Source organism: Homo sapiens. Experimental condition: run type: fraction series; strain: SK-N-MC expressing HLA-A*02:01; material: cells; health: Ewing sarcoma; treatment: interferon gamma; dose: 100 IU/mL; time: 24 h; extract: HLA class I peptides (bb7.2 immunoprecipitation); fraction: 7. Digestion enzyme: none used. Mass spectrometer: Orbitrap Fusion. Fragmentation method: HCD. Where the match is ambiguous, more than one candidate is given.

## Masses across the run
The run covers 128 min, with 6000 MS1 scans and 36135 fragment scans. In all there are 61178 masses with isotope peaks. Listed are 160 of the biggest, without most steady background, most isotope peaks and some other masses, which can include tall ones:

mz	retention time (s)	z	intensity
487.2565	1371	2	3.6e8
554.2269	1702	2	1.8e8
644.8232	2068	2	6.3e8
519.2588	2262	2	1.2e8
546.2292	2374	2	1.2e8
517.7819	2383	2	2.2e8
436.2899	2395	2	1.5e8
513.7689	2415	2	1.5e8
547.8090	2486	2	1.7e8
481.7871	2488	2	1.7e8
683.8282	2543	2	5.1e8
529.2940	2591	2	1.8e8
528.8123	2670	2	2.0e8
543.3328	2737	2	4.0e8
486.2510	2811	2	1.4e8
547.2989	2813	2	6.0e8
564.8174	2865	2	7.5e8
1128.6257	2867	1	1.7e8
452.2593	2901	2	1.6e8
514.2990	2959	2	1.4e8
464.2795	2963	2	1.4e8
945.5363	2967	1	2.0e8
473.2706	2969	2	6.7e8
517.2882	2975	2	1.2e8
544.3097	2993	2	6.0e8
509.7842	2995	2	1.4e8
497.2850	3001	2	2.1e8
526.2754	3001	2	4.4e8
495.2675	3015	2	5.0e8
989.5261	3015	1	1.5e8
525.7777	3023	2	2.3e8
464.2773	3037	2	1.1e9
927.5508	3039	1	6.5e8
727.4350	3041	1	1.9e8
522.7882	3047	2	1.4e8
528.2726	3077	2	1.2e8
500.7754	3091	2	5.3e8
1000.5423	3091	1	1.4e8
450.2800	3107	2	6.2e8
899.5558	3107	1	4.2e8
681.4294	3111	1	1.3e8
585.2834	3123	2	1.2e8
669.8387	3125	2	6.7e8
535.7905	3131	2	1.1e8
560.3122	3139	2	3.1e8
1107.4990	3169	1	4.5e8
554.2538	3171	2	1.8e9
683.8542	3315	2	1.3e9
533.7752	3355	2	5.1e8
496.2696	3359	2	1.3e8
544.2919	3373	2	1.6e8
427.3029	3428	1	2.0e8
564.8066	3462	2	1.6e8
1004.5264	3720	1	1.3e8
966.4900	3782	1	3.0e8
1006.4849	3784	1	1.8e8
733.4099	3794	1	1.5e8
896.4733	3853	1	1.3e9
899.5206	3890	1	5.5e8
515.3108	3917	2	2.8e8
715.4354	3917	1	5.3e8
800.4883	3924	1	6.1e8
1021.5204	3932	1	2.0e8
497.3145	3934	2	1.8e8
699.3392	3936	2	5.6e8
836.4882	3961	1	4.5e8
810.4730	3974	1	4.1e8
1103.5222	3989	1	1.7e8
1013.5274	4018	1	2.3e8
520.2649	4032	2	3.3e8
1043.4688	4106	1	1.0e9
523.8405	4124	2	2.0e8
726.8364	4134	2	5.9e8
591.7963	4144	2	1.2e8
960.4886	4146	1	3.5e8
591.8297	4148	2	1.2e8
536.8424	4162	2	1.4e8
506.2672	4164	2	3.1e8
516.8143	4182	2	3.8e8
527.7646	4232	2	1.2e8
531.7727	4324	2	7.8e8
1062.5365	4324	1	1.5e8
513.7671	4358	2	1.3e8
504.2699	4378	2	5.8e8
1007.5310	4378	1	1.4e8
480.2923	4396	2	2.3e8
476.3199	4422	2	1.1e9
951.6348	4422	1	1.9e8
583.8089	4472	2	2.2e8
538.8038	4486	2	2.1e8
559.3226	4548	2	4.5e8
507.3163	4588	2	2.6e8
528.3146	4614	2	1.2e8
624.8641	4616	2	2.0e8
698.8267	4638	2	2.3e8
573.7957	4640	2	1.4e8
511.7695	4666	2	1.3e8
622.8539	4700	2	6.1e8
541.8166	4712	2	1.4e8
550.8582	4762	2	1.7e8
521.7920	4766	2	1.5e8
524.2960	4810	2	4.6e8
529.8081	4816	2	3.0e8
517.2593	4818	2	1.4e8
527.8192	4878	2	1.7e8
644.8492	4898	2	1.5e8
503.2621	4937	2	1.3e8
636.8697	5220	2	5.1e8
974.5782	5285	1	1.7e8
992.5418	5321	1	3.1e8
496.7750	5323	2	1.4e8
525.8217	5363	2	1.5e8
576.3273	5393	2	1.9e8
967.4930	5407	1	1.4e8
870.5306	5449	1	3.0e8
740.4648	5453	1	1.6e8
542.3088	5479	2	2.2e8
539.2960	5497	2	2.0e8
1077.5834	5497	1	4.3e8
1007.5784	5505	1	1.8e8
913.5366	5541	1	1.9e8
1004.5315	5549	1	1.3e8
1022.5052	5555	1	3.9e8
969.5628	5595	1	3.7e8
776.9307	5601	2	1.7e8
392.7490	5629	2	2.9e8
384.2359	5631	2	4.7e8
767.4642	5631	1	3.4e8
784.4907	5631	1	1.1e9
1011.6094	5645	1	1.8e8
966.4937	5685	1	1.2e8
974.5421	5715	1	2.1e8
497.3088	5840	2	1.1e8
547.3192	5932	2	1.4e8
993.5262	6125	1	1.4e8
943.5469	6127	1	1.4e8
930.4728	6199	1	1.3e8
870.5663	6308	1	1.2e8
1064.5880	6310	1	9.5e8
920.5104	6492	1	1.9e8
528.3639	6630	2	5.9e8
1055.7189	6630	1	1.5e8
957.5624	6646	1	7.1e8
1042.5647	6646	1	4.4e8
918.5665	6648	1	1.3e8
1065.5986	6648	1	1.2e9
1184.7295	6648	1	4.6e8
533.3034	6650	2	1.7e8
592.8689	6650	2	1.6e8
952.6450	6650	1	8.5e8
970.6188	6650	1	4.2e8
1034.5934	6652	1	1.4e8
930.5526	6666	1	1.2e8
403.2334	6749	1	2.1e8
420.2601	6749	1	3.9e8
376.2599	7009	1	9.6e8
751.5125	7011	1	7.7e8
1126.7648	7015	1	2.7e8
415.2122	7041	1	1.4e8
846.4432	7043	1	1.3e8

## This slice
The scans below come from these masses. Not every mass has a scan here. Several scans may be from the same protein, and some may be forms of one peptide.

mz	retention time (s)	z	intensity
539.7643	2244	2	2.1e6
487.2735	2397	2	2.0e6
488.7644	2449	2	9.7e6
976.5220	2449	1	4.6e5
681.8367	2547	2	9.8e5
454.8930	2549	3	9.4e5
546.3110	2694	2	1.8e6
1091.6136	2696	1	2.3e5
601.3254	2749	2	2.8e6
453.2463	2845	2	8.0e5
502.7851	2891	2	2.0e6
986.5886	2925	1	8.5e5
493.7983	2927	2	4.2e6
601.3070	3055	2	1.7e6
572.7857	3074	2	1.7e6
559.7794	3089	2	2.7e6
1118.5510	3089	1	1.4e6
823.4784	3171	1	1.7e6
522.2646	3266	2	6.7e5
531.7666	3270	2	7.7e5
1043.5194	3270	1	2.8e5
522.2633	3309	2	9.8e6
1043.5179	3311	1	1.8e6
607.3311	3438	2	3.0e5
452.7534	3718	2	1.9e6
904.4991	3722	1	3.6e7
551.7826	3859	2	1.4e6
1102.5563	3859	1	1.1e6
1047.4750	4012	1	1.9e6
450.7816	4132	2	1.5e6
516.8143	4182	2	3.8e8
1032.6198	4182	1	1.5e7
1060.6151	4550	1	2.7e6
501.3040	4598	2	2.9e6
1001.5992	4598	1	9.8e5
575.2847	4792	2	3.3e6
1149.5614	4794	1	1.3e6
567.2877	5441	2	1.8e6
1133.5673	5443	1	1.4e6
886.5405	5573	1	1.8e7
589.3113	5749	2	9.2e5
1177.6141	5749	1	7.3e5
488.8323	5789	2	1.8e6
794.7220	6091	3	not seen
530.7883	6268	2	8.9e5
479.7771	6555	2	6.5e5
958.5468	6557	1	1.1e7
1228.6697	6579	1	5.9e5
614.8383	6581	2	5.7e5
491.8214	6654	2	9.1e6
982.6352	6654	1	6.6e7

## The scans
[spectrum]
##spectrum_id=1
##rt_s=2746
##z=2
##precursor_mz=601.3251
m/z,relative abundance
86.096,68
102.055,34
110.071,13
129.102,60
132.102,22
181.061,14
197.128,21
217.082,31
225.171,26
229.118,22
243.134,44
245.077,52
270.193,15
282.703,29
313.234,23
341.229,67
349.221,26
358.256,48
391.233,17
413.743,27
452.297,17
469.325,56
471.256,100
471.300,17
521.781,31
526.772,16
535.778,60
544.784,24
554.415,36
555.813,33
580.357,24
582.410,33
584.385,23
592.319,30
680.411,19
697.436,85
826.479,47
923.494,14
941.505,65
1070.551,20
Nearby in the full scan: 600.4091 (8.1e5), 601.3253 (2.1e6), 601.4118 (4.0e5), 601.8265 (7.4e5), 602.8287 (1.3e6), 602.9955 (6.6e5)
Top hit: RLAKLDEDEL (very strong)
Source protein: Rho guanine nucleotide exchange factor 25 (ARHGEF25, Q86VW2)
Peak labels:
ion	m/z
immonium L/I	86.10
immonium E	102.06
y1	132.10
int DE-CO	217.08
int LD	229.12
y2-H2O	243.13
int DE	245.08
b2	270.19
b5-H2O 2+	282.70
a3	313.23
b3	341.23
b6 2+	349.22
b7 2+	413.74
b4-NH3	452.30
b4	469.33
b8 2+	471.26
b9-H2O 2+	526.77
b9 2+	535.78
a5	554.42
b5	582.41
parent-H2O 2+	592.32
b6-NH3	680.41
b6	697.44
b7	826.48
b8-H2O	923.49
b8	941.51
b9	1070.55

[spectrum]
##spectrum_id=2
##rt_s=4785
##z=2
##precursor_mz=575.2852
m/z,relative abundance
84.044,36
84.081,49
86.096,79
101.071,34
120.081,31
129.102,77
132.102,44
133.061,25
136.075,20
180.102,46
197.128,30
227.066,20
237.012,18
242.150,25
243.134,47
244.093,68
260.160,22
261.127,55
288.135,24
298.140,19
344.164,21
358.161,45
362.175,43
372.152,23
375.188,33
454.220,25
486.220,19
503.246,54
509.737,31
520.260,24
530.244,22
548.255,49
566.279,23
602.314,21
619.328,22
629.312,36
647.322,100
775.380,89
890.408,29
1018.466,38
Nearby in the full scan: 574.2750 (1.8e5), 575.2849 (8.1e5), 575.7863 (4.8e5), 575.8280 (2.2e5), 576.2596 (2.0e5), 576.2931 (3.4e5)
Top hit: LM[+15.9949]TWVQDQL (very strong)
Source protein: MOB kinase activator 1A (MOB1A, Q9H8S9) (or a close relative)
Peak labels:
ion	m/z
immonium Q-NH3	84.04
immonium L/I	86.10
immonium Q	101.07
y1	132.10
b2-CH4SO	197.13
y2-H2O	242.15
y2-NH3	243.13
int QD	244.09
y2	260.16
b2	261.13
int TW	288.14
b3-H2O	344.16
y3-NH3	358.16
b3	362.18
int QDQ	372.15
y3	375.19
y4-NH3	486.22
y4	503.25
a4	520.26
b4-H2O	530.24
b4	548.26
parent-H2O 2+	566.28
y5	602.31
a5	619.33
b5-H2O	629.31
b5	647.32
b6	775.38
b7	890.41
b8	1018.47

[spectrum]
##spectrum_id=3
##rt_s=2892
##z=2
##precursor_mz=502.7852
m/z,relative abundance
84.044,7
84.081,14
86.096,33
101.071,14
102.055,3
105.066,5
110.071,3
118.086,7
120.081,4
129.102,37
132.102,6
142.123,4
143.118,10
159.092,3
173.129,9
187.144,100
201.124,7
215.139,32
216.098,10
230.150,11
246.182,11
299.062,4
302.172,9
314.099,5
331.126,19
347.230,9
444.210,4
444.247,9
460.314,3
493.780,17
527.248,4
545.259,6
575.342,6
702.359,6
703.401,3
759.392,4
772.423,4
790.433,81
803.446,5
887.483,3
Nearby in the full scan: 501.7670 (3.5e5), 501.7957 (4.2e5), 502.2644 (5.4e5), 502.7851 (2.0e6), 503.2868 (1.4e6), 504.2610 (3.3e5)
Top hit: TLSQDITKV (very strong)
Source protein: Inhibitor of nuclear factor kappa-B kinase-interacting protein (IKBIP, Q70UQ0)
Peak labels:
ion	m/z
immonium Q-NH3	84.04
immonium K-NH3	84.08
immonium L/I	86.10
immonium Q	101.07
y1	118.09
int LS-CO	173.13
a2	187.14
int LS	201.12
b2	215.14
int SQ	216.10
int TK	230.15
y2	246.18
b3	302.17
int SQD	331.13
y3	347.23
int LSQD	444.21
b8 2+	444.25
y4	460.31
parent-H2O 2+	493.78
b5-H2O	527.25
b5	545.26
y5	575.34
y6	703.40
b7	759.39
y7-H2O	772.42
y7	790.43
b8	887.48

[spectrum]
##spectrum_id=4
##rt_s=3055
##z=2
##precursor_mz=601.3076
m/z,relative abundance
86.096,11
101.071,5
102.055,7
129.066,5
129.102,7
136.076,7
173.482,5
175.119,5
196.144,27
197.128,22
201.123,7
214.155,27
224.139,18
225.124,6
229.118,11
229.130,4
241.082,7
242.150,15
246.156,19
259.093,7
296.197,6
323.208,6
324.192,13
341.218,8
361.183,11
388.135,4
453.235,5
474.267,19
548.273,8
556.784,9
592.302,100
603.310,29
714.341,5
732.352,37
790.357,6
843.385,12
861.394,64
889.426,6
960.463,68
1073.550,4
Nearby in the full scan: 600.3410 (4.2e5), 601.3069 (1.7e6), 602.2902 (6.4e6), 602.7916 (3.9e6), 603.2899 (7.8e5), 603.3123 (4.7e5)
Top hit: QLVEEELDRA (very strong)
Source protein: Tropomyosin alpha-4 chain (TPM4, P67936) (or a close relative)
Peak labels:
ion	m/z
immonium L/I	86.10
a1	101.07
immonium E	102.06
int VE-CO	201.12
a2	214.16
b2-H2O	224.14
b2-NH3	225.12
int VE	229.12
y2-NH3	229.13
int EE-H2O	241.08
b2	242.15
y2	246.16
int EE	259.09
b3-H2O	323.21
b3-NH3	324.19
b3	341.22
y3	361.18
int EEE	388.14
b4-NH3	453.24
y4	474.27
b9-NH3 2+	548.27
b9 2+	556.78
parent-H2O 2+	592.30
y5	603.31
y6-H2O	714.34
y6	732.35
y7-H2O	843.39
y7	861.39
y8	960.46
y9	1073.55

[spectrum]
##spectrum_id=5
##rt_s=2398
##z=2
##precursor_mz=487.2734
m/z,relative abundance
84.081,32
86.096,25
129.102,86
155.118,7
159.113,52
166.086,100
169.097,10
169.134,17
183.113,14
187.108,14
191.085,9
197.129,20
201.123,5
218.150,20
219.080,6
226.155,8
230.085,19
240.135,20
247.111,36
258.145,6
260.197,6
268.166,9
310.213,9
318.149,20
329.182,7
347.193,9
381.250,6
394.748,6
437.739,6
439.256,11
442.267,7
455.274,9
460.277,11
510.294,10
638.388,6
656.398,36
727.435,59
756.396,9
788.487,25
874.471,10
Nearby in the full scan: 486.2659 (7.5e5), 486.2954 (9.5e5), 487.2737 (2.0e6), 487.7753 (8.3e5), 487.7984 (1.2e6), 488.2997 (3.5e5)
Top hit: VM[+15.9949]APVLEKA (very strong)
Source protein: Pleckstrin homology domain-containing family G member 5 (PLEKHG5, O94827)
Peak labels:
ion	m/z
immonium K-NH3	84.08
immonium L/I	86.10
b2-CH4SO	183.11
y2-NH3	201.12
y2	218.15
b2	247.11
int APV	268.17
int PVL	310.21
b3	318.15
y3-H2O	329.18
y3	347.19
int APVL	381.25
y8 2+	437.74
int PVLE	439.26
y4-H2O	442.27
parent-CH4SO 2+	455.27
y4	460.28
y6-H2O	638.39
y6	656.40
y7	727.44
b7	756.40
y8	874.47

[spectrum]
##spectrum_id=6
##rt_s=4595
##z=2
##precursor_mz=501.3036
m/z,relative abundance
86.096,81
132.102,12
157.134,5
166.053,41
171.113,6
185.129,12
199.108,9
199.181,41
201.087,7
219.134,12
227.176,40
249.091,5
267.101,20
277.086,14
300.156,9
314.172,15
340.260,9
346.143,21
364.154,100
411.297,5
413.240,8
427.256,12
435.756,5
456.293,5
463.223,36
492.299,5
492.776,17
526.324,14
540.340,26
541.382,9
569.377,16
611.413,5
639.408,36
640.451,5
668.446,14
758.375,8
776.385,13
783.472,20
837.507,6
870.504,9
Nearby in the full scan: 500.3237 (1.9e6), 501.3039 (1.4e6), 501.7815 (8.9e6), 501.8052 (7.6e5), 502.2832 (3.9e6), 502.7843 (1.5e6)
Top hit: RLVSIVDSL (very strong)
Source protein: Myb-binding protein 1A (MYBBP1A, Q9BQG0)
Peak labels:
ion	m/z
immonium L/I	86.10
y1	132.10
y2	219.13
b8 2+	435.76
b4	456.29
parent-H2O 2+	492.30
a5	541.38
b5	569.38
a6	640.45
b6	668.45
b7	783.47
b8	870.50
Probably co-isolated: ILLAEVPTM[+15.9949]/2 at m/z 501.78, with y1 166.05, b2 227.18, y2 267.10, b3 340.26, y3 364.15, b4 411.30, y4 463.22, b5 540.34, b6 639.41, y7 776.39, b8 837.51

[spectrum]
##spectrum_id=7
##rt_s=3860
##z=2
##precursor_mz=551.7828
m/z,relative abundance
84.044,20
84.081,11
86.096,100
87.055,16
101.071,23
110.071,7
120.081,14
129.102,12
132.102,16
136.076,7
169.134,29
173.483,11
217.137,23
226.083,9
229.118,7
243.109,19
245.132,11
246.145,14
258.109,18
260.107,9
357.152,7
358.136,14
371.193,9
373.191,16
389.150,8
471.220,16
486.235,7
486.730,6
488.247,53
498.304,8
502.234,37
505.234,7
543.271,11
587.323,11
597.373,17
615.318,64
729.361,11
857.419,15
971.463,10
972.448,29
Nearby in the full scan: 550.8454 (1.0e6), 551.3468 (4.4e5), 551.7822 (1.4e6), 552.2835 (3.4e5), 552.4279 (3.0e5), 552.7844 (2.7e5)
Top hit: LMQEINQNL (very strong)
Source protein: Monofunctional C1-tetrahydrofolate synthase, mitochondrial (MTHFD1L, Q6UB35)
Peak labels:
ion	m/z
immonium E-H2O	84.04
immonium L/I	86.10
immonium N	87.06
immonium Q	101.07
y1	132.10
a2	217.14
y2-NH3	229.12
int NQ	243.11
b2	245.13
y2	246.15
int QE	258.11
int MQ	260.11
int NQN	357.15
int QEI	371.19
b3	373.19
int MQE	389.15
y4-NH3	471.22
y4	488.25
b4	502.23
parent-NH3 2+	543.27
a5	587.32
b5	615.32
b6	729.36
b7	857.42
b8	971.46
y8-NH3	972.45

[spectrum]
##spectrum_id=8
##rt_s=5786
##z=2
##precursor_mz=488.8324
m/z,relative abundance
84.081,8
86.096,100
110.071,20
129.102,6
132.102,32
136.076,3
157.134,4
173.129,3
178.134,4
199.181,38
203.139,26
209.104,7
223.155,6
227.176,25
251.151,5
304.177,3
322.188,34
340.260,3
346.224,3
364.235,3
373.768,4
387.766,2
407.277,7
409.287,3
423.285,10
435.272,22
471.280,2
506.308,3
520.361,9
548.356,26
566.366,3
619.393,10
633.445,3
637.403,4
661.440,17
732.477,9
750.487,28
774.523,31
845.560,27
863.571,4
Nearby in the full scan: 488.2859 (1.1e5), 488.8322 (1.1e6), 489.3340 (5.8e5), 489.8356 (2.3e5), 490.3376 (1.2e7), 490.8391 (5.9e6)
Top hit: LLLAHIIAL (very strong)
Source protein: Acyl-CoA 6-desaturase (FADS2, O95864)
Peak labels:
ion	m/z
immonium L/I	86.10
immonium H	110.07
y1	132.10
a2	199.18
y2	203.14
int AH	209.10
int HI-CO	223.16
b2	227.18
int HI	251.15
int LAH	322.19
b3	340.26
int HII	364.24
b7 2+	387.77
b8 2+	423.29
int LLAH	435.27
a5	520.36
b5	548.36
y5	566.37
a6	633.45
y6	637.40
b6	661.44
y7	750.49
b7	774.52
b8	845.56
y8	863.57

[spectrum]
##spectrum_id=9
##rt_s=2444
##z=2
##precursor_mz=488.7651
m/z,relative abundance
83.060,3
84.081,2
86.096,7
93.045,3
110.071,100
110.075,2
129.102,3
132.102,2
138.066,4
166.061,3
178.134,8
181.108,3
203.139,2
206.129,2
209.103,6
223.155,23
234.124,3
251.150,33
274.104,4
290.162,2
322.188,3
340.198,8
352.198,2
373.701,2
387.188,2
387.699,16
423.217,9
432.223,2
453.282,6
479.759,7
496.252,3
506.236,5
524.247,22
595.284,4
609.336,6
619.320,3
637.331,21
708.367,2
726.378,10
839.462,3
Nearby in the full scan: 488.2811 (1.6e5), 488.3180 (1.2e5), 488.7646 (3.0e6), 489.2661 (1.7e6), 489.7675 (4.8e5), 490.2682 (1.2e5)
Top hit: HLTGDIHAI (very strong)
Source protein: Monofunctional C1-tetrahydrofolate synthase, mitochondrial (MTHFD1L, Q6UB35) (or a close relative)
Peak labels:
ion	m/z
immonium L/I	86.10
immonium H	110.07
y1	132.10
int HA-CO	181.11
y2	203.14
int HA	209.10
a2	223.16
b2	251.15
int TGD	274.10
y3-H2O	322.19
y3	340.20
b3	352.20
int LTGD	387.19
b7 2+	387.70
b8 2+	423.22
y4	453.28
parent-H2O 2+	479.76
a5	496.25
b5-H2O	506.24
b5	524.25
a6	609.34
b6-H2O	619.32
b6	637.33
y7-H2O	708.37
y7	726.38
y8	839.46

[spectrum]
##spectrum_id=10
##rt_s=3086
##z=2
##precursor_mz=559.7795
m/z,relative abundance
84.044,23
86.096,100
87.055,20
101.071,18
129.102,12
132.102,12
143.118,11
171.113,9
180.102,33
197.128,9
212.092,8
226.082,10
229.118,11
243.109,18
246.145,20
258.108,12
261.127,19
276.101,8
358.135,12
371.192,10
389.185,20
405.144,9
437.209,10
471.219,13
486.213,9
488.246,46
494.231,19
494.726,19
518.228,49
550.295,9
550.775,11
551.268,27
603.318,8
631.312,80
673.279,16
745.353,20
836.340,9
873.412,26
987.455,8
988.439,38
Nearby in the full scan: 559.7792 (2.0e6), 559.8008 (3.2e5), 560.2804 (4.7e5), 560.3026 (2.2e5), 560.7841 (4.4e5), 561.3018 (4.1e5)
Against scan 7, the neutral mass is about 15.99 Da heavier. The peaks in common include scan 7's y1, y2 and y4. Shifted by that mass: that scan's b2 to 261.13, b3 to 389.19, b4 to 518.23, b5 to 631.31, b6 to 745.35.
Top hit: LM[+15.9949]QEINQNL (very strong)
Source protein: Monofunctional C1-tetrahydrofolate synthase, mitochondrial (MTHFD1L, Q6UB35)
Peak labels:
ion	m/z
immonium E-H2O	84.04
immonium L/I	86.10
immonium N	87.06
immonium Q	101.07
y1	132.10
b2-CH4SO	197.13
y2-NH3	229.12
int NQ	243.11
y2	246.15
int QE	258.11
b2	261.13
int M[+15.9949]Q	276.10
int QEI	371.19
b3	389.19
int M[+15.9949]QE	405.14
y4-NH3	471.22
y4	488.25
b4	518.23
parent-H2O 2+	550.78
parent-NH3 2+	551.27
a5	603.32
b5	631.31
b6	745.35
b7	873.41
b8	987.46
y8-NH3	988.44

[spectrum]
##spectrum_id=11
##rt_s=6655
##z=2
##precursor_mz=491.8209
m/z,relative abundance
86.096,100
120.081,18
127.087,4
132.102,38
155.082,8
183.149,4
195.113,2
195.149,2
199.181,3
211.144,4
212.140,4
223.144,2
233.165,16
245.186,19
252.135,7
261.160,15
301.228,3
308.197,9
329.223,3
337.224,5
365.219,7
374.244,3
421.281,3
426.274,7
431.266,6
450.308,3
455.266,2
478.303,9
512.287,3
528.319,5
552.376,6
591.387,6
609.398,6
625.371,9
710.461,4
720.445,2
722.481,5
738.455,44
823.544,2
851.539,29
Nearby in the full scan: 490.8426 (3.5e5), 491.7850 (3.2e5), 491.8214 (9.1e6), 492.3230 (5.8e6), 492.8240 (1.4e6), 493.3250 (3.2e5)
Top hit: FLIGPPLLI (very strong)
Source protein: Acyl-CoA 6-desaturase (FADS2, O95864)
Peak labels:
ion	m/z
immonium L/I	86.10
immonium F	120.08
int GP-CO	127.09
y1	132.10
int GP	155.08
int PL-CO	183.15
int PP	195.11
int PL	211.14
a2	233.17
y2	245.19
int GPP	252.14
b2	261.16
int PPL	308.20
int IGPP	365.22
b3	374.24
int PPLL	421.28
b4	431.27
b5	528.32
y5	552.38
y6	609.40
b6	625.37
a7	710.46
b7-H2O	720.45
y7	722.48
b7	738.46
a8	823.54
b8	851.54

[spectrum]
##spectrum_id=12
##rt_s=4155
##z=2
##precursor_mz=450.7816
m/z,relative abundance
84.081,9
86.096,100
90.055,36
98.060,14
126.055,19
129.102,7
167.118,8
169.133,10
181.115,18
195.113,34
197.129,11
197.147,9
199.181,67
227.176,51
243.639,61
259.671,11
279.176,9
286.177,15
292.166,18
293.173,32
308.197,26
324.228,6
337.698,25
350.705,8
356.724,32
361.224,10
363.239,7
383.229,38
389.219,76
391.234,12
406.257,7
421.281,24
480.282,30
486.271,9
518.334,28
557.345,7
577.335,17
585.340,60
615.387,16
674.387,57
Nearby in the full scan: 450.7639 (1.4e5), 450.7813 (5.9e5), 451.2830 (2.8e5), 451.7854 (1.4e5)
Top hit: LLPPPPPVA (very strong)
Source protein: Nuclear factor 1 X-type (NFIX, Q14938) (or a close relative)
Peak labels:
ion	m/z
immonium L/I	86.10
y1	90.06
int PP-CO	167.12
int PV-CO	169.13
int PP	195.11
int PV	197.13
a2	199.18
b2	227.18
y3	286.18
int PPP	292.17
int LPP	308.20
b3	324.23
y4	383.23
int PPPP	389.22
int PPPV	391.23
b4	421.28
y5	480.28
int PPPPP	486.27
b5	518.33
y6	577.34
int PPPPPV	585.34
b6	615.39
y7	674.39

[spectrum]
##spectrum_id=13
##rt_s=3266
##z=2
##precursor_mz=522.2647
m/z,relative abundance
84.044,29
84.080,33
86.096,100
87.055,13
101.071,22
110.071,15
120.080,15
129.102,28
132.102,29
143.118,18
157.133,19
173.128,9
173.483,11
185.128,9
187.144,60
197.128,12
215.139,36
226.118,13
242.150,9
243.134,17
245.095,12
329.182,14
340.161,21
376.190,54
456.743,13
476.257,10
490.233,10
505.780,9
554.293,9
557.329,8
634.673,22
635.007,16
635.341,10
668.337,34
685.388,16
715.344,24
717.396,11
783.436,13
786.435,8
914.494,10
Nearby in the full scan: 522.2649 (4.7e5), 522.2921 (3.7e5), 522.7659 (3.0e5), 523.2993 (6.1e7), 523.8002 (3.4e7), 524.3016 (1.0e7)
Top hit: TLNPQNPM[+15.9949]I (very strong)
Source protein: Nuclear receptor coactivator 6 (NCOA6, Q14686)
Peak labels:
ion	m/z
immonium Q-NH3	84.04
immonium L/I	86.10
immonium N	87.06
immonium Q	101.07
y1	132.10
a2	187.14
b2-H2O	197.13
b2	215.14
int PQ	226.12
int PM[+15.9949]	245.10
b3	329.18
int NPQ	340.16
y3	376.19
y4	490.23
b5	554.29
b6	668.34
y6	715.34

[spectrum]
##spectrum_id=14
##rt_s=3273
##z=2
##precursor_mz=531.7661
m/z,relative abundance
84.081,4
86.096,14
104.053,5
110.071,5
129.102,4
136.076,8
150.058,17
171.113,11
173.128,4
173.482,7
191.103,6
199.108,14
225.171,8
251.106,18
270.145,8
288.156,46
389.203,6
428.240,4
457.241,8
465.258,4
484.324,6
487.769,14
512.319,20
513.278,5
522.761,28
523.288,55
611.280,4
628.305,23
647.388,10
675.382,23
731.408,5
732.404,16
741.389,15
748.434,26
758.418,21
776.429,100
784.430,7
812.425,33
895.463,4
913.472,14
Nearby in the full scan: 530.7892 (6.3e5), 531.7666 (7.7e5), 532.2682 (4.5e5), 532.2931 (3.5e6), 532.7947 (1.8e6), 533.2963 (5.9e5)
Top hit: RLQDDLATM (very strong)
Source protein: Centrosomal protein of 135 kDa (CEP135, Q66GS9)
Peak labels:
ion	m/z
immonium L/I	86.10
immonium M	104.05
y1	150.06
y2	251.11
b8 2+	457.24
b4	513.28
parent-H2O 2+	522.76
b5-NH3	611.28
b5	628.31
b6	741.39
a7	784.43
b7	812.43
b8-H2O	895.46
b8	913.47
Probably co-isolated: RLLEYTPTA/2 at m/z 532.29, with y2 191.10, y3 288.16, y4 389.20, b4 512.32, b5 675.38, b6 776.43

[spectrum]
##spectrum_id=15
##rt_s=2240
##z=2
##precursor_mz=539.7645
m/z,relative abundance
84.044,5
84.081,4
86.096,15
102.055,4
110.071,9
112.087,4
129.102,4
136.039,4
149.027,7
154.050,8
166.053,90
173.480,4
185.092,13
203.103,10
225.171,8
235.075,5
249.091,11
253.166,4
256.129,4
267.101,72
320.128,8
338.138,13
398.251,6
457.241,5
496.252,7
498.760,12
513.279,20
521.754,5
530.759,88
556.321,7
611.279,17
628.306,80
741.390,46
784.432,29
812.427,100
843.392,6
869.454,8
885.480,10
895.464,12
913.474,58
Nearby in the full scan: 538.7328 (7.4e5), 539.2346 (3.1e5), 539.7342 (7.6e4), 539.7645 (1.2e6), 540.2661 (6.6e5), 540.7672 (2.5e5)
Compared with scan 14, the neutral mass is about 16.00 Da heavier. Recurring here: scan 14's b4, b5, b6, b7, b8 and b8 2+. Moved by the same mass: scan 14's y1 to 166.05, y2 to 267.10.
Top hit: RLQDDLATM[+15.9949] (very strong)
Source protein: Centrosomal protein of 135 kDa (CEP135, Q66GS9)
Peak labels:
ion	m/z
immonium Q-NH3	84.04
immonium L/I	86.10
y1-CH4SO	102.06
immonium R-NH3	112.09
y1	166.05
y2-CH4SO	203.10
y2-H2O	249.09
b2-NH3	253.17
y2	267.10
y3-H2O	320.13
y3	338.14
b3	398.25
b8 2+	457.24
b4-NH3	496.25
b4	513.28
parent-H2O 2+	530.76
b5-NH3	611.28
b5	628.31
b6	741.39
a7	784.43
b7	812.43
a8	885.48
b8-H2O	895.46
b8	913.47

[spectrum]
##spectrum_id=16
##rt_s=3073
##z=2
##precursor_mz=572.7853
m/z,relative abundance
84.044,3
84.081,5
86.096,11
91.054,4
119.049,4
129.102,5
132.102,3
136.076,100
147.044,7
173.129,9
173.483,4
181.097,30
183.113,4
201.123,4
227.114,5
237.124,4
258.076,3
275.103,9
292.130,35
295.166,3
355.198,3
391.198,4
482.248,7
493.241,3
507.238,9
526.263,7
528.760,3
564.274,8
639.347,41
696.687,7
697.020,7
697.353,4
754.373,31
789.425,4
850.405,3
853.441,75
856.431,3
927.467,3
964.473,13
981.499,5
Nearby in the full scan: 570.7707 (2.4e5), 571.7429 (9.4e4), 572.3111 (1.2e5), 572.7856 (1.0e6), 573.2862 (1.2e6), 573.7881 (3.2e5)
Top hit: YQVDSRTYL (very strong)
Source protein: 5'-AMP-activated protein kinase catalytic subunit alpha-1 (PRKAA1, Q13131)
Peak labels:
ion	m/z
immonium Q-NH3	84.04
immonium L/I	86.10
y1	132.10
immonium Y	136.08
b2-NH3	275.10
b2	292.13
y2	295.17
b3	391.20
y8-H2O 2+	482.25
b8 2+	507.24
parent-NH3 2+	564.27
y5	639.35
y6	754.37
b7	850.41
y7	853.44
y8-NH3	964.47
y8	981.50

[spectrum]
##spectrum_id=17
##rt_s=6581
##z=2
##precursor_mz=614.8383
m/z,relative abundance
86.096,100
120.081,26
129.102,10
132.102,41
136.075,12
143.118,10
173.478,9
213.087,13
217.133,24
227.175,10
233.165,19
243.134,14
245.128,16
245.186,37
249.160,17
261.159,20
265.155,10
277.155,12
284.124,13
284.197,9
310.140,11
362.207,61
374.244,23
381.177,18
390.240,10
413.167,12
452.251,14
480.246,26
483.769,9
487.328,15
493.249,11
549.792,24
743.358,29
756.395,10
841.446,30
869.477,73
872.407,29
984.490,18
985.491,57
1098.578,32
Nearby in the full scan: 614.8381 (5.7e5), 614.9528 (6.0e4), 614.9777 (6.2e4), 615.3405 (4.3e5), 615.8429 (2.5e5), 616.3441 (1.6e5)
Top hit: GLIEEDDVILL (strong)
Source protein: Monofunctional C1-tetrahydrofolate synthase, mitochondrial (MTHFD1L, Q6UB35)
Peak labels:
ion	m/z
immonium L/I	86.10
y1	132.10
a2	143.12
y2-H2O	227.18
y2	245.19
b3	284.20
b9	984.49
Probably co-isolated: FLLLPDAEAQL/2 at m/z 615.34, with b2 261.16, b3 374.24, b4 487.33, y7 743.36, b10 1098.58

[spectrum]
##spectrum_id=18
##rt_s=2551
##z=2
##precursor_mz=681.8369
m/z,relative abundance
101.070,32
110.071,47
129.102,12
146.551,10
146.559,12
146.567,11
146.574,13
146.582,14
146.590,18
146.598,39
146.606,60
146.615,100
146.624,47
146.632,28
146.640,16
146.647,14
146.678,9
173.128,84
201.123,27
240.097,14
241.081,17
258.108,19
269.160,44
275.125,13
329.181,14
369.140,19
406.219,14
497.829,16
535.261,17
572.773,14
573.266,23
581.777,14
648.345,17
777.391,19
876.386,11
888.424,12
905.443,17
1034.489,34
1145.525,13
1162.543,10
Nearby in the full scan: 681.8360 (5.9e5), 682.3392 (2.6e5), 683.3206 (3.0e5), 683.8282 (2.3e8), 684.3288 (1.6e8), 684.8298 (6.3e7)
Top hit: SLQEQEIEHHL (very strong)
Source protein: Coiled-coil domain-containing protein 50 (CCDC50, Q8IVM0)
Peak labels:
ion	m/z
immonium Q	101.07
immonium H	110.07
a2	173.13
b2	201.12
int QE-H2O	240.10
int QE	258.11
y2	269.16
int HH	275.13
b3	329.18
y3	406.22
y4	535.26
y9-H2O 2+	572.77
y9-NH3 2+	573.27
y9 2+	581.78
y5	648.35
y6	777.39
y7-NH3	888.42
y7	905.44
y8	1034.49
y9-NH3	1145.53
y9	1162.54

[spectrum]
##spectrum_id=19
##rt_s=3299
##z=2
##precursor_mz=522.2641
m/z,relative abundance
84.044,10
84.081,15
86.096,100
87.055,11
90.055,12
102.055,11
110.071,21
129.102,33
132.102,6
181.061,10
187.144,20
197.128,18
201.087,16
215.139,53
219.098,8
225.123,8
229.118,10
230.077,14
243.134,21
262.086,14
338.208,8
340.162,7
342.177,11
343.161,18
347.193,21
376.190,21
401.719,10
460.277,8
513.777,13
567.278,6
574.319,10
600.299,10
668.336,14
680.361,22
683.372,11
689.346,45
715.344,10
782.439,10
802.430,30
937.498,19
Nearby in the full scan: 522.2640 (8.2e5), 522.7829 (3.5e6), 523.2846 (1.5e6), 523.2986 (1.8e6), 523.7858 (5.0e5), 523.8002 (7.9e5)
Same precursor as scan 13. Recurring here: scan 13's b2, b6, y1, y3 and y6.
Top hit: TLNPQNPM[+15.9949]I (very strong)
Source protein: Nuclear receptor coactivator 6 (NCOA6, Q14686)
Peak labels:
ion	m/z
immonium Q-NH3	84.04
immonium L/I	86.10
immonium N	87.06
y1	132.10
a2	187.14
b2-H2O	197.13
b2	215.14
int NPQ	340.16
y3	376.19
b6	668.34
y6	715.34
Probably co-isolated: ELIDNLKEA/2 at m/z 522.78, with y1 90.06, y2 219.10, b2 243.13, y3 347.19, y4 460.28, y5 574.32, y6 689.35, y7 802.43

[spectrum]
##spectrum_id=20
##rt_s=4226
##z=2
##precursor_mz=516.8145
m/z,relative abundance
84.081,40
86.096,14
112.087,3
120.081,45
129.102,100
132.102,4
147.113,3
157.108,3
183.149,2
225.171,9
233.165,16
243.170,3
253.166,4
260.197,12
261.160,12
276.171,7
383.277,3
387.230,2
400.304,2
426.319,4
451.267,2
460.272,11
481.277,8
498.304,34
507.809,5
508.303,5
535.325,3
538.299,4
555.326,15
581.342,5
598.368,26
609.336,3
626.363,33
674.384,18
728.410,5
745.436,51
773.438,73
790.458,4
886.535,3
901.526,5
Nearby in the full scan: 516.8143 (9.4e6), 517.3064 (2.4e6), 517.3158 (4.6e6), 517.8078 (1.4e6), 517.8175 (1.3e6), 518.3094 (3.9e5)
Top hit: RLLDGAFKL (very strong)
Source protein: CLIP-associating protein 1 (CLASP1, Q7Z460)
Peak labels:
ion	m/z
immonium K-NH3	84.08
immonium L/I	86.10
immonium R-NH3	112.09
immonium F	120.08
y1	132.10
y2-NH3	243.17
b2-NH3	253.17
y2	260.20
int FK	276.17
b3	383.28
b8 2+	451.27
b4-NH3	481.28
b4	498.30
parent-H2O 2+	507.81
parent-NH3 2+	508.30
y5	535.33
b5-NH3	538.30
b5	555.33
a6	598.37
b6-NH3	609.34
b6	626.36
a7	745.44
b7	773.44
b8	901.53

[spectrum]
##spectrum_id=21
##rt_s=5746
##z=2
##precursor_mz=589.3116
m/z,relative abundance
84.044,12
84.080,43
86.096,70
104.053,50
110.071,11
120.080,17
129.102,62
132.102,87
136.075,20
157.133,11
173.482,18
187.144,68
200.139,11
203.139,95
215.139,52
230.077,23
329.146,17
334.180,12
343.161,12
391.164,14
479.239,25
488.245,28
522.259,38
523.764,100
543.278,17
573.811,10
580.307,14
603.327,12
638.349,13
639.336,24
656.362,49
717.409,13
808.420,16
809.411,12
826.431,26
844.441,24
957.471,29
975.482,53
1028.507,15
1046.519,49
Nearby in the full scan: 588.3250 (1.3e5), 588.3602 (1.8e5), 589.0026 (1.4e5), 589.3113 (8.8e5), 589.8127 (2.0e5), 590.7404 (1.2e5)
Top hit: TLVDNISTMAL (very strong)
Source protein: Acyl-coenzyme A thioesterase 13 (ACOT13, Q9NPJ3)
Peak labels:
ion	m/z
immonium L/I	86.10
immonium M	104.05
y1	132.10
a2	187.14
y2	203.14
b2	215.14
int DN	230.08
int VDN	329.15
y3	334.18
int DNI	343.16
int STMA	391.16
y5	522.26
b5	543.28
parent-H2O 2+	580.31
b6-H2O	638.35
b6-NH3	639.34
b6	656.36
b8-H2O	826.43
b8	844.44
b9-H2O	957.47
b9	975.48
b10-H2O	1028.51
b10	1046.52

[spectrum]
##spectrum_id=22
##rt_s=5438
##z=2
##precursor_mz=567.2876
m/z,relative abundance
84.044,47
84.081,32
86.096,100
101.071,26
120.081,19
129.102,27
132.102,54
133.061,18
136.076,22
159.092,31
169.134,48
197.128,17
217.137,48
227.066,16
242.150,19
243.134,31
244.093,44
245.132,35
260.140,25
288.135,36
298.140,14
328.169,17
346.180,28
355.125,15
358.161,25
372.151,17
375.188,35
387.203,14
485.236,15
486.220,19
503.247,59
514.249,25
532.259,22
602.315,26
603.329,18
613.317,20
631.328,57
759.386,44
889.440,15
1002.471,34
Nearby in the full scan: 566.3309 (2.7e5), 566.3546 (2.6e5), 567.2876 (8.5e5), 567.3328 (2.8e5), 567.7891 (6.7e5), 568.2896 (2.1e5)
Compared with scan 2, the neutral mass is about 16.00 Da lighter. The peaks in common include that scan's y1, y3, y4 and y5. Moved by the same mass: scan 2's b2 to 245.13, b3 to 346.18, b4 to 532.26, b5 to 631.33, b6 to 759.39.
Top hit: LMTWVQDQL (very strong)
Source protein: MOB kinase activator 1A (MOB1A, Q9H8S9) (or a close relative)
Peak labels:
ion	m/z
immonium Q-NH3	84.04
immonium L/I	86.10
immonium Q	101.07
y1	132.10
immonium W	159.09
a2	217.14
y2-H2O	242.15
y2-NH3	243.13
int QD	244.09
b2	245.13
int TW-CO	260.14
int TW	288.14
b3-H2O	328.17
b3	346.18
y3-NH3	358.16
int QDQ	372.15
y3	375.19
int TWV	387.20
y4-H2O	485.24
y4-NH3	486.22
y4	503.25
b4-H2O	514.25
b4	532.26
y5	602.32
a5	603.33
b5-H2O	613.32
b5	631.33
b6	759.39
y7	889.44
b8	1002.47

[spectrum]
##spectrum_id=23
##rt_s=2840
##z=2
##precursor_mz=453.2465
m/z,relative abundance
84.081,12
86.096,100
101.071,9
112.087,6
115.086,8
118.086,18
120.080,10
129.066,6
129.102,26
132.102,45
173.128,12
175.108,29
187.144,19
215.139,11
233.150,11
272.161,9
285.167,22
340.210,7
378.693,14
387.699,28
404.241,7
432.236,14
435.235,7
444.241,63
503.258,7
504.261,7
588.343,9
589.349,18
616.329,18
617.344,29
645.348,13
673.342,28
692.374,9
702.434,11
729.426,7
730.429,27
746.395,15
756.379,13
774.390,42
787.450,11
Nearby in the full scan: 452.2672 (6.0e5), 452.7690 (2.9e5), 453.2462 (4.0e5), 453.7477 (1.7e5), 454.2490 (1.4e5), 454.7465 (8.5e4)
Top hit: GARFPSGTL (very strong)
Source protein: Disintegrin and metalloproteinase domain-containing protein 9 (ADAM9, Q13443)
Peak labels:
ion	m/z
immonium L/I	86.10
a2	101.07
immonium R-NH3	112.09
immonium F	120.08
b2	129.07
y1	132.10
y2-H2O	215.14
y2	233.15
y3-H2O	272.16
b3	285.17
b8-H2O 2+	378.69
b8 2+	387.70
a4	404.24
b4	432.24
parent-H2O 2+	444.24
a7	645.35
b7	673.34
a8	746.40
b8-H2O	756.38
b8	774.39

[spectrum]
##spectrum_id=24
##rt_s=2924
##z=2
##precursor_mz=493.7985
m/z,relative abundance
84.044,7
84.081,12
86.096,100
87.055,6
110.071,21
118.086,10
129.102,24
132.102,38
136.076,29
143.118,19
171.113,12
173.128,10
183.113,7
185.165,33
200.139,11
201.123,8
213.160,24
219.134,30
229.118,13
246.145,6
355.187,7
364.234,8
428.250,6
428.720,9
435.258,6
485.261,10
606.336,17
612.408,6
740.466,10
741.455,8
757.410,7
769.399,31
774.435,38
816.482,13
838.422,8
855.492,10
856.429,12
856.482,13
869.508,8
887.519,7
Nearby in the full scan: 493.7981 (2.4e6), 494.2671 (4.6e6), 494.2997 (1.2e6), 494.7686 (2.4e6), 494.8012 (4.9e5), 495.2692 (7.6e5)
Top hit: VLAKVTENL (very strong)
Source protein: Myb-binding protein 1A (MYBBP1A, Q9BQG0)
Peak labels:
ion	m/z
immonium E-H2O	84.04
immonium K-NH3	84.08
immonium L/I	86.10
immonium N	87.06
y1	132.10
int VT-CO	173.13
int VT-H2O	183.11
a2	185.17
int AK	200.14
int VT	201.12
b2	213.16
y2-NH3	229.12
y2	246.15
b8 2+	428.25
y8-H2O 2+	435.26
b6	612.41
b7	741.46
y7-NH3	757.41
y7	774.44
b8	855.49
y8-H2O	869.51
y8	887.52
Probably co-isolated: ILHNGAYSL/2 at m/z 494.27, with y2 219.13, b3 364.23, b6 606.34, b7 769.40, b8 856.43

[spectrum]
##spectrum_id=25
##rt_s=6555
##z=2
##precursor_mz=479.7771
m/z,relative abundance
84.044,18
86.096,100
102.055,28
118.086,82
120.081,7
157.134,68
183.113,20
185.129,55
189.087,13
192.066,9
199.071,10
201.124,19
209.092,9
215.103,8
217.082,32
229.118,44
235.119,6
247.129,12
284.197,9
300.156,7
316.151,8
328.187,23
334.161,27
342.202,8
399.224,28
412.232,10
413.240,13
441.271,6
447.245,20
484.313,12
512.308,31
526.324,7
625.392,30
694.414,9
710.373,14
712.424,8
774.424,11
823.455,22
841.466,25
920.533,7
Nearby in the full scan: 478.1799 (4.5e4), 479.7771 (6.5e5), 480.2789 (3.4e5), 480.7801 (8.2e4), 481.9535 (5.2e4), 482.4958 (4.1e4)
Top hit: ALVDILSEV (very strong)
Source protein: Myb-binding protein 1A (MYBBP1A, Q9BQG0)
Peak labels:
ion	m/z
immonium E-H2O	84.04
immonium L/I	86.10
immonium E	102.06
y1	118.09
a2	157.13
int LS-H2O	183.11
b2	185.13
int SE-CO	189.09
int SE-H2O	199.07
int LS	201.12
int VD	215.10
int SE	217.08
y2-H2O	229.12
y2	247.13
b3	284.20
y3-H2O	316.15
int LVD	328.19
y3	334.16
int DIL	342.20
b4	399.22
int LVDI	441.27
y4	447.25
a5	484.31
b5	512.31
b6	625.39
b7-H2O	694.41
b7	712.42
y7	774.42
b8-H2O	823.46
b8	841.47

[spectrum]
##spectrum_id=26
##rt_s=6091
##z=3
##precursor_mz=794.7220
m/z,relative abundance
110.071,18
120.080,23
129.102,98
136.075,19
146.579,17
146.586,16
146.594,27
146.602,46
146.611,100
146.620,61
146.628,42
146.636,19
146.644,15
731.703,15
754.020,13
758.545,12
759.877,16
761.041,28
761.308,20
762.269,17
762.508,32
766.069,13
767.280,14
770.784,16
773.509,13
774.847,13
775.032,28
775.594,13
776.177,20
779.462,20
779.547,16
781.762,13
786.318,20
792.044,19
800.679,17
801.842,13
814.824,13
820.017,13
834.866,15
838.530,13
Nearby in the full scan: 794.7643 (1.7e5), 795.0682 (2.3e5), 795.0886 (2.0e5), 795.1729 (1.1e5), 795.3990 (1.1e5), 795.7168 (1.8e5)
Top hit: none found

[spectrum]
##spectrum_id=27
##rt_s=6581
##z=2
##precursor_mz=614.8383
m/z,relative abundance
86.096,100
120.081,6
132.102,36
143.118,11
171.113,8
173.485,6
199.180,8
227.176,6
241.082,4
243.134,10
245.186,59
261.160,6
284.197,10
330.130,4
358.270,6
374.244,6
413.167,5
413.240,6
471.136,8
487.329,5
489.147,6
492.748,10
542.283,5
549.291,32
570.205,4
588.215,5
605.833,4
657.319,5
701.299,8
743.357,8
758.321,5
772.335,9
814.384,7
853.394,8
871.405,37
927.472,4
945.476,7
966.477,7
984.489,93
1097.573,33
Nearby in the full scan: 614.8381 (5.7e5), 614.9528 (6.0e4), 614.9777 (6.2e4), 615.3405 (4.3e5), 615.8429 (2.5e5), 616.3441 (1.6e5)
The same precursor as scan 17 and at about the same time. Shared peaks include scan 17's b3, b9, y1 and y2.
Top hit: GLIEEDDVILL (very strong)
Source protein: Monofunctional C1-tetrahydrofolate synthase, mitochondrial (MTHFD1L, Q6UB35)
Peak labels:
ion	m/z
immonium L/I	86.10
y1	132.10
a2	143.12
b2	171.11
y2-H2O	227.18
int IE	243.13
y2	245.19
b3	284.20
int DDV	330.13
y3	358.27
b4	413.24
int EEDD	489.15
b5	542.28
parent-H2O 2+	605.83
b7	772.34
b8-H2O	853.39
b8	871.41
y8-H2O	927.47
y8	945.48
b9-H2O	966.48
b9	984.49
b10	1097.57

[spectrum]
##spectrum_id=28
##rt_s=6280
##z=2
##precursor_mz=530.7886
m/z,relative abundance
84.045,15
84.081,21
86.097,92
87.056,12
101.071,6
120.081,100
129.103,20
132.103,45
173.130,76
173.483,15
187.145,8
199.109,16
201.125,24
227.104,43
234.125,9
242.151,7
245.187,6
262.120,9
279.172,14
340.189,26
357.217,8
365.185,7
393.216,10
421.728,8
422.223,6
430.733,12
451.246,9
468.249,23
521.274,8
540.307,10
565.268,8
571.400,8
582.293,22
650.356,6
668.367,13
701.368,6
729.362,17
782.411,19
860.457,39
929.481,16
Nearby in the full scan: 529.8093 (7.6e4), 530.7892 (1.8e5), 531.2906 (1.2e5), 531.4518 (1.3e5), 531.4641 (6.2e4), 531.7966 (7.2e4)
Top hit: SLPELQNFL (moderate) / SIPELQNFL (very weak)
The I/L forms fit the peaks equally well.
Source protein: Ras association domain-containing protein 3 (RASSF3, Q86WH2) (or a close relative)
Peak labels under the best match:
ion	m/z
immonium E-H2O	84.05
immonium L/I	86.10
immonium N	87.06
immonium Q	101.07
immonium F	120.08
y1	132.10
a2	173.13
int PE-CO	199.11
b2	201.13
int PE	227.10
int NF-CO	234.13
int LQ	242.15
int NF	262.12
y2	279.17
int LPE	340.19
y3	393.22
int PELQ	468.25
y4	521.27
b5	540.31
int PELQN	582.29
b6-H2O	650.36
b6	668.37
int PELQNF	729.36
b7	782.41
y7	860.46
b8	929.48

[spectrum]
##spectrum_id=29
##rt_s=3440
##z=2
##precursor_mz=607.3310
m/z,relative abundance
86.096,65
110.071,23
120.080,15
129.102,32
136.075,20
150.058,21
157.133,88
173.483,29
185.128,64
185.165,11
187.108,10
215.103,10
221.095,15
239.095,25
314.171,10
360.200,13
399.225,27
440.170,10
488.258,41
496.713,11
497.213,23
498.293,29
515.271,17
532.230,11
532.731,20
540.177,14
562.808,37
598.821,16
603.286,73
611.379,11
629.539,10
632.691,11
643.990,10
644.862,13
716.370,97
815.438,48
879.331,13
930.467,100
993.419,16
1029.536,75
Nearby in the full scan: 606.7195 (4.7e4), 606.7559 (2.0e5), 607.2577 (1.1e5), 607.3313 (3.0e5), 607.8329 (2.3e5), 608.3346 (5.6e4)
Top hit: AIVDVIDQNRA (very strong)
Source protein: Large ribosomal subunit protein eL14 (RPL14, P50914)
Peak labels:
ion	m/z
immonium L/I	86.10
a2	157.13
b2	185.13
int VD-CO	187.11
int VD	215.10
int VDV	314.17
y3	360.20
b4	399.23
y4	488.26
b5	498.29
y9 2+	515.27
b10 2+	562.81
parent-NH3 2+	598.82
y5	603.29
b6	611.38
y6	716.37
y7	815.44
y8	930.47
y9	1029.54

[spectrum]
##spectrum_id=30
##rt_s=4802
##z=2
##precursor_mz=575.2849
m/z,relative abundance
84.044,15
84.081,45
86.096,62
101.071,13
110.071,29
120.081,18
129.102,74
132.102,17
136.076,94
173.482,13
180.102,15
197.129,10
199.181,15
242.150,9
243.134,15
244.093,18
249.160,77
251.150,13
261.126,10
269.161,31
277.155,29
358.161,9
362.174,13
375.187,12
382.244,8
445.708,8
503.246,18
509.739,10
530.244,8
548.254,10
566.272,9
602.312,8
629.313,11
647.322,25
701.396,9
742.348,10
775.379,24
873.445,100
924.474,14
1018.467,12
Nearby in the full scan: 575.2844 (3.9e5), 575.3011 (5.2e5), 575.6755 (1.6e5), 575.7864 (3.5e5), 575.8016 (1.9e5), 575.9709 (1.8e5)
The same precursor as scan 2 and at about the same time. The peaks in common include that scan's b4, b5, b6, b8, y1, y3, y4 and y5.
Top hit: LM[+15.9949]TWVQDQL (very strong)
Source protein: MOB kinase activator 1A (MOB1A, Q9H8S9) (or a close relative)
Peak labels:
ion	m/z
immonium Q-NH3	84.04
immonium L/I	86.10
immonium Q	101.07
y1	132.10
b2-CH4SO	197.13
y2-H2O	242.15
y2-NH3	243.13
b2	261.13
y3-NH3	358.16
b3	362.17
y3	375.19
y4	503.25
b4-H2O	530.24
b4	548.25
y5	602.31
b5-H2O	629.31
b5	647.32
b6	775.38
b8	1018.47

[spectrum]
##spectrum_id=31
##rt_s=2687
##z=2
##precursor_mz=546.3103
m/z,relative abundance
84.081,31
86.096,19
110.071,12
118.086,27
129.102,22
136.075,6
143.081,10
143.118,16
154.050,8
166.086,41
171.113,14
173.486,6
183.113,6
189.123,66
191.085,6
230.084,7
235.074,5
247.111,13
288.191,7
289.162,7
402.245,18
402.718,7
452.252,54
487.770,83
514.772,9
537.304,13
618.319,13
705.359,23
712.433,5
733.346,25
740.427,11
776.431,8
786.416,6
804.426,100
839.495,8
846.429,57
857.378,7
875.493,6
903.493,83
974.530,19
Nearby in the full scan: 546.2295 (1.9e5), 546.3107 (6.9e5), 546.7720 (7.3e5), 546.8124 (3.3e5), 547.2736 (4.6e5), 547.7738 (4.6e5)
Top hit: KIM[+15.9949]ATSGVVAV (strong)
Source protein: CLIP-associating protein 1 (CLASP1, Q7Z460)
Peak labels:
ion	m/z
immonium K-NH3	84.08
immonium L/I	86.10
y1	118.09
y2-H2O	171.11
y2	189.12
y3	288.19
b8 2+	402.72
b9 2+	452.25
b10 2+	487.77
parent-H2O 2+	537.30
b7	705.36
b8-CH4SO	740.43
a8	776.43
b8-H2O	786.42
b8	804.43
b9-CH4SO	839.50
b9	903.49
b10	974.53

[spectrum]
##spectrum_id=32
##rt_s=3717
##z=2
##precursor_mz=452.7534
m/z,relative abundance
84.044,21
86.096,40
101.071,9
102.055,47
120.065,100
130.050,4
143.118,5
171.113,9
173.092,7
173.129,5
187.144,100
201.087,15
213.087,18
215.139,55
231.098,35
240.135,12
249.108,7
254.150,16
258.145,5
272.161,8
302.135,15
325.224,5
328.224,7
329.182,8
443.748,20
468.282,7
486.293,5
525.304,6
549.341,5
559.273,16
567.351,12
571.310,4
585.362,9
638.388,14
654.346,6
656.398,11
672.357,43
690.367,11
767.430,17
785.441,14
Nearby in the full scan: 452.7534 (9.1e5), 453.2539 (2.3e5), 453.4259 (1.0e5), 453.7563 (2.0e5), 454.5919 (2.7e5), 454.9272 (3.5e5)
Top hit: TLIGTVAET (very strong)
Source protein: Germinal-center associated nuclear protein (MCM3AP, O60318)
Peak labels:
ion	m/z
immonium E-H2O	84.04
immonium L/I	86.10
y1-H2O	102.06
y1	120.07
int IG-CO	143.12
int IG	171.11
int AE-CO	173.09
a2	187.14
int AE	201.09
b2	215.14
y2-H2O	231.10
int GTV-H2O	240.14
y2	249.11
int IGT-H2O	254.15
int GTV	258.15
int IGT	272.16
y3-H2O	302.14
b3	328.22
int GTVA	329.18
parent-H2O 2+	443.75
b5-H2O	468.28
b5	486.29
y6-H2O	559.27
b6-H2O	567.35
b6	585.36
b7-H2O	638.39
b7	656.40
y7-H2O	672.36
y7	690.37
b8-H2O	767.43
b8	785.44

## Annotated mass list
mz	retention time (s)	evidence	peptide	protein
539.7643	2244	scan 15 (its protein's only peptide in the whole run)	RLQDDLATM[+15.9949]	CEP135 (rests on one peptide)
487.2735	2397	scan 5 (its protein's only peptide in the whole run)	VM[+15.9949]APVLEKA	PLEKHG5 (rests on one peptide)
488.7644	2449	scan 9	HLTGDIHAI	MTHFD1L (or a close relative)
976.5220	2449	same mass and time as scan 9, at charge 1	HLTGDIHAI	MTHFD1L (or a close relative)
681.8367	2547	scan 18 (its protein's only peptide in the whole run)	SLQEQEIEHHL	CCDC50 (rests on one peptide)
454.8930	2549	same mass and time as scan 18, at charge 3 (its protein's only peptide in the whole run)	SLQEQEIEHHL	CCDC50 (rests on one peptide)
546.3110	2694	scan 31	KIM[+15.9949]ATSGVVAV	CLASP1
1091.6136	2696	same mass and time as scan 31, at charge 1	KIM[+15.9949]ATSGVVAV	CLASP1
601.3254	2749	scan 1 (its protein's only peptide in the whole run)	RLAKLDEDEL	ARHGEF25 (rests on one peptide)
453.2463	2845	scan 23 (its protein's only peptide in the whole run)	GARFPSGTL	ADAM9 (rests on one peptide)
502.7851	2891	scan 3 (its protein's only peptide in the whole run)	TLSQDITKV	IKBIP (rests on one peptide)
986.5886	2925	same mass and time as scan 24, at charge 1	VLAKVTENL	MYBBP1A
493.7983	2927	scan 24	VLAKVTENL	MYBBP1A
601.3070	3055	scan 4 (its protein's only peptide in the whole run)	QLVEEELDRA	TPM4 (or a close relative) (rests on one peptide)
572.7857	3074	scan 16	YQVDSRTYL	PRKAA1
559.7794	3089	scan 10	LM[+15.9949]QEINQNL	MTHFD1L
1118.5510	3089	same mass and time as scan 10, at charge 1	LM[+15.9949]QEINQNL	MTHFD1L
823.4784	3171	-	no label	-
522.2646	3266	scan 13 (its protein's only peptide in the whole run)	TLNPQNPM[+15.9949]I	NCOA6 (rests on one peptide)
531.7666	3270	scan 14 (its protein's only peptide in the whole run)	RLQDDLATM	CEP135 (rests on one peptide)
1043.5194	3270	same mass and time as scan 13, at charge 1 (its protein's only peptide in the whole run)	TLNPQNPM[+15.9949]I	NCOA6 (rests on one peptide)
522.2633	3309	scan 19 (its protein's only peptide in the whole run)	TLNPQNPM[+15.9949]I	NCOA6 (rests on one peptide)
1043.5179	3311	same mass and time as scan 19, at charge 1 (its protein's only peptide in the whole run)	TLNPQNPM[+15.9949]I	NCOA6 (rests on one peptide)
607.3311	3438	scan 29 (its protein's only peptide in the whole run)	AIVDVIDQNRA	RPL14 (rests on one peptide)
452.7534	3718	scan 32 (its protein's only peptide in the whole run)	TLIGTVAET	MCM3AP (rests on one peptide)
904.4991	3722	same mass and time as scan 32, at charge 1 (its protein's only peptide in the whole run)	TLIGTVAET	MCM3AP (rests on one peptide)
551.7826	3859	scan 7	LMQEINQNL	MTHFD1L
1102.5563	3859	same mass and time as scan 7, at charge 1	LMQEINQNL	MTHFD1L
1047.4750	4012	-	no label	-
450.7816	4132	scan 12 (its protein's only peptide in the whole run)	LLPPPPPVA	NFIX (or a close relative) (rests on one peptide)
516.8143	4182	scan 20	RLLDGAFKL	CLASP1
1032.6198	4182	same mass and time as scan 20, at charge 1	RLLDGAFKL	CLASP1
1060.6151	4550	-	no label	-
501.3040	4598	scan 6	RLVSIVDSL	MYBBP1A
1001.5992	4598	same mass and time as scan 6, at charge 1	RLVSIVDSL	MYBBP1A
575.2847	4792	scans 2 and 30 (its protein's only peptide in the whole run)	LM[+15.9949]TWVQDQL	MOB1A (or a close relative) (rests on one peptide)
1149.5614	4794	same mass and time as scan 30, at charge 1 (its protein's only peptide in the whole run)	LM[+15.9949]TWVQDQL	MOB1A (or a close relative) (rests on one peptide)
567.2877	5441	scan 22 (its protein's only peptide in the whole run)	LMTWVQDQL	MOB1A (or a close relative) (rests on one peptide)
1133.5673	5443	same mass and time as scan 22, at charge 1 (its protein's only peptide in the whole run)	LMTWVQDQL	MOB1A (or a close relative) (rests on one peptide)
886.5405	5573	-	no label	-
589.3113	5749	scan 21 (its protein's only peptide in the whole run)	TLVDNISTMAL	ACOT13 (rests on one peptide)
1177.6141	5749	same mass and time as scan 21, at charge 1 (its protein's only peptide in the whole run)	TLVDNISTMAL	ACOT13 (rests on one peptide)
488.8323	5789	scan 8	LLLAHIIAL	FADS2
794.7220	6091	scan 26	no label	-
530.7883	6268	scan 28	SLPELQNFL (I or L uncertain)	RASSF3 (or a close relative)
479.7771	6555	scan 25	ALVDILSEV	MYBBP1A
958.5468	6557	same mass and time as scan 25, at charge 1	ALVDILSEV	MYBBP1A
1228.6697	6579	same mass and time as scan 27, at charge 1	GLIEEDDVILL	MTHFD1L
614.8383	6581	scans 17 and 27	GLIEEDDVILL	MTHFD1L
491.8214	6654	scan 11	FLIGPPLLI	FADS2
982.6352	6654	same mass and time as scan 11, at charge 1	FLIGPPLLI	FADS2

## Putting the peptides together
- Scans 6, 24 and 25: 3 peptides of Myb-binding protein 1A (MYBBP1A, Q9BQG0). These scans cover residues 180-188, 455-463 and 1059-1067 of its 1328 residues.
- Scans 7, 9, 10, 17 and 27: 3 peptides of Monofunctional C1-tetrahydrofolate synthase, mitochondrial (MTHFD1L, Q6UB35). These scans cover residues 110-118, 311-321 and 484-492 of its 978 residues. 1 of the peptides could also come from a close relative.
- Scans 8 and 11: 2 peptides of Acyl-CoA 6-desaturase (FADS2, O95864). These scans cover residues 135-143 and 267-275 of its 444 residues.
- Scans 20 and 31: 2 peptides of CLIP-associating protein 1 (CLASP1, Q7Z460). These scans cover residues 367-375 and 423-433 of its 1538 residues.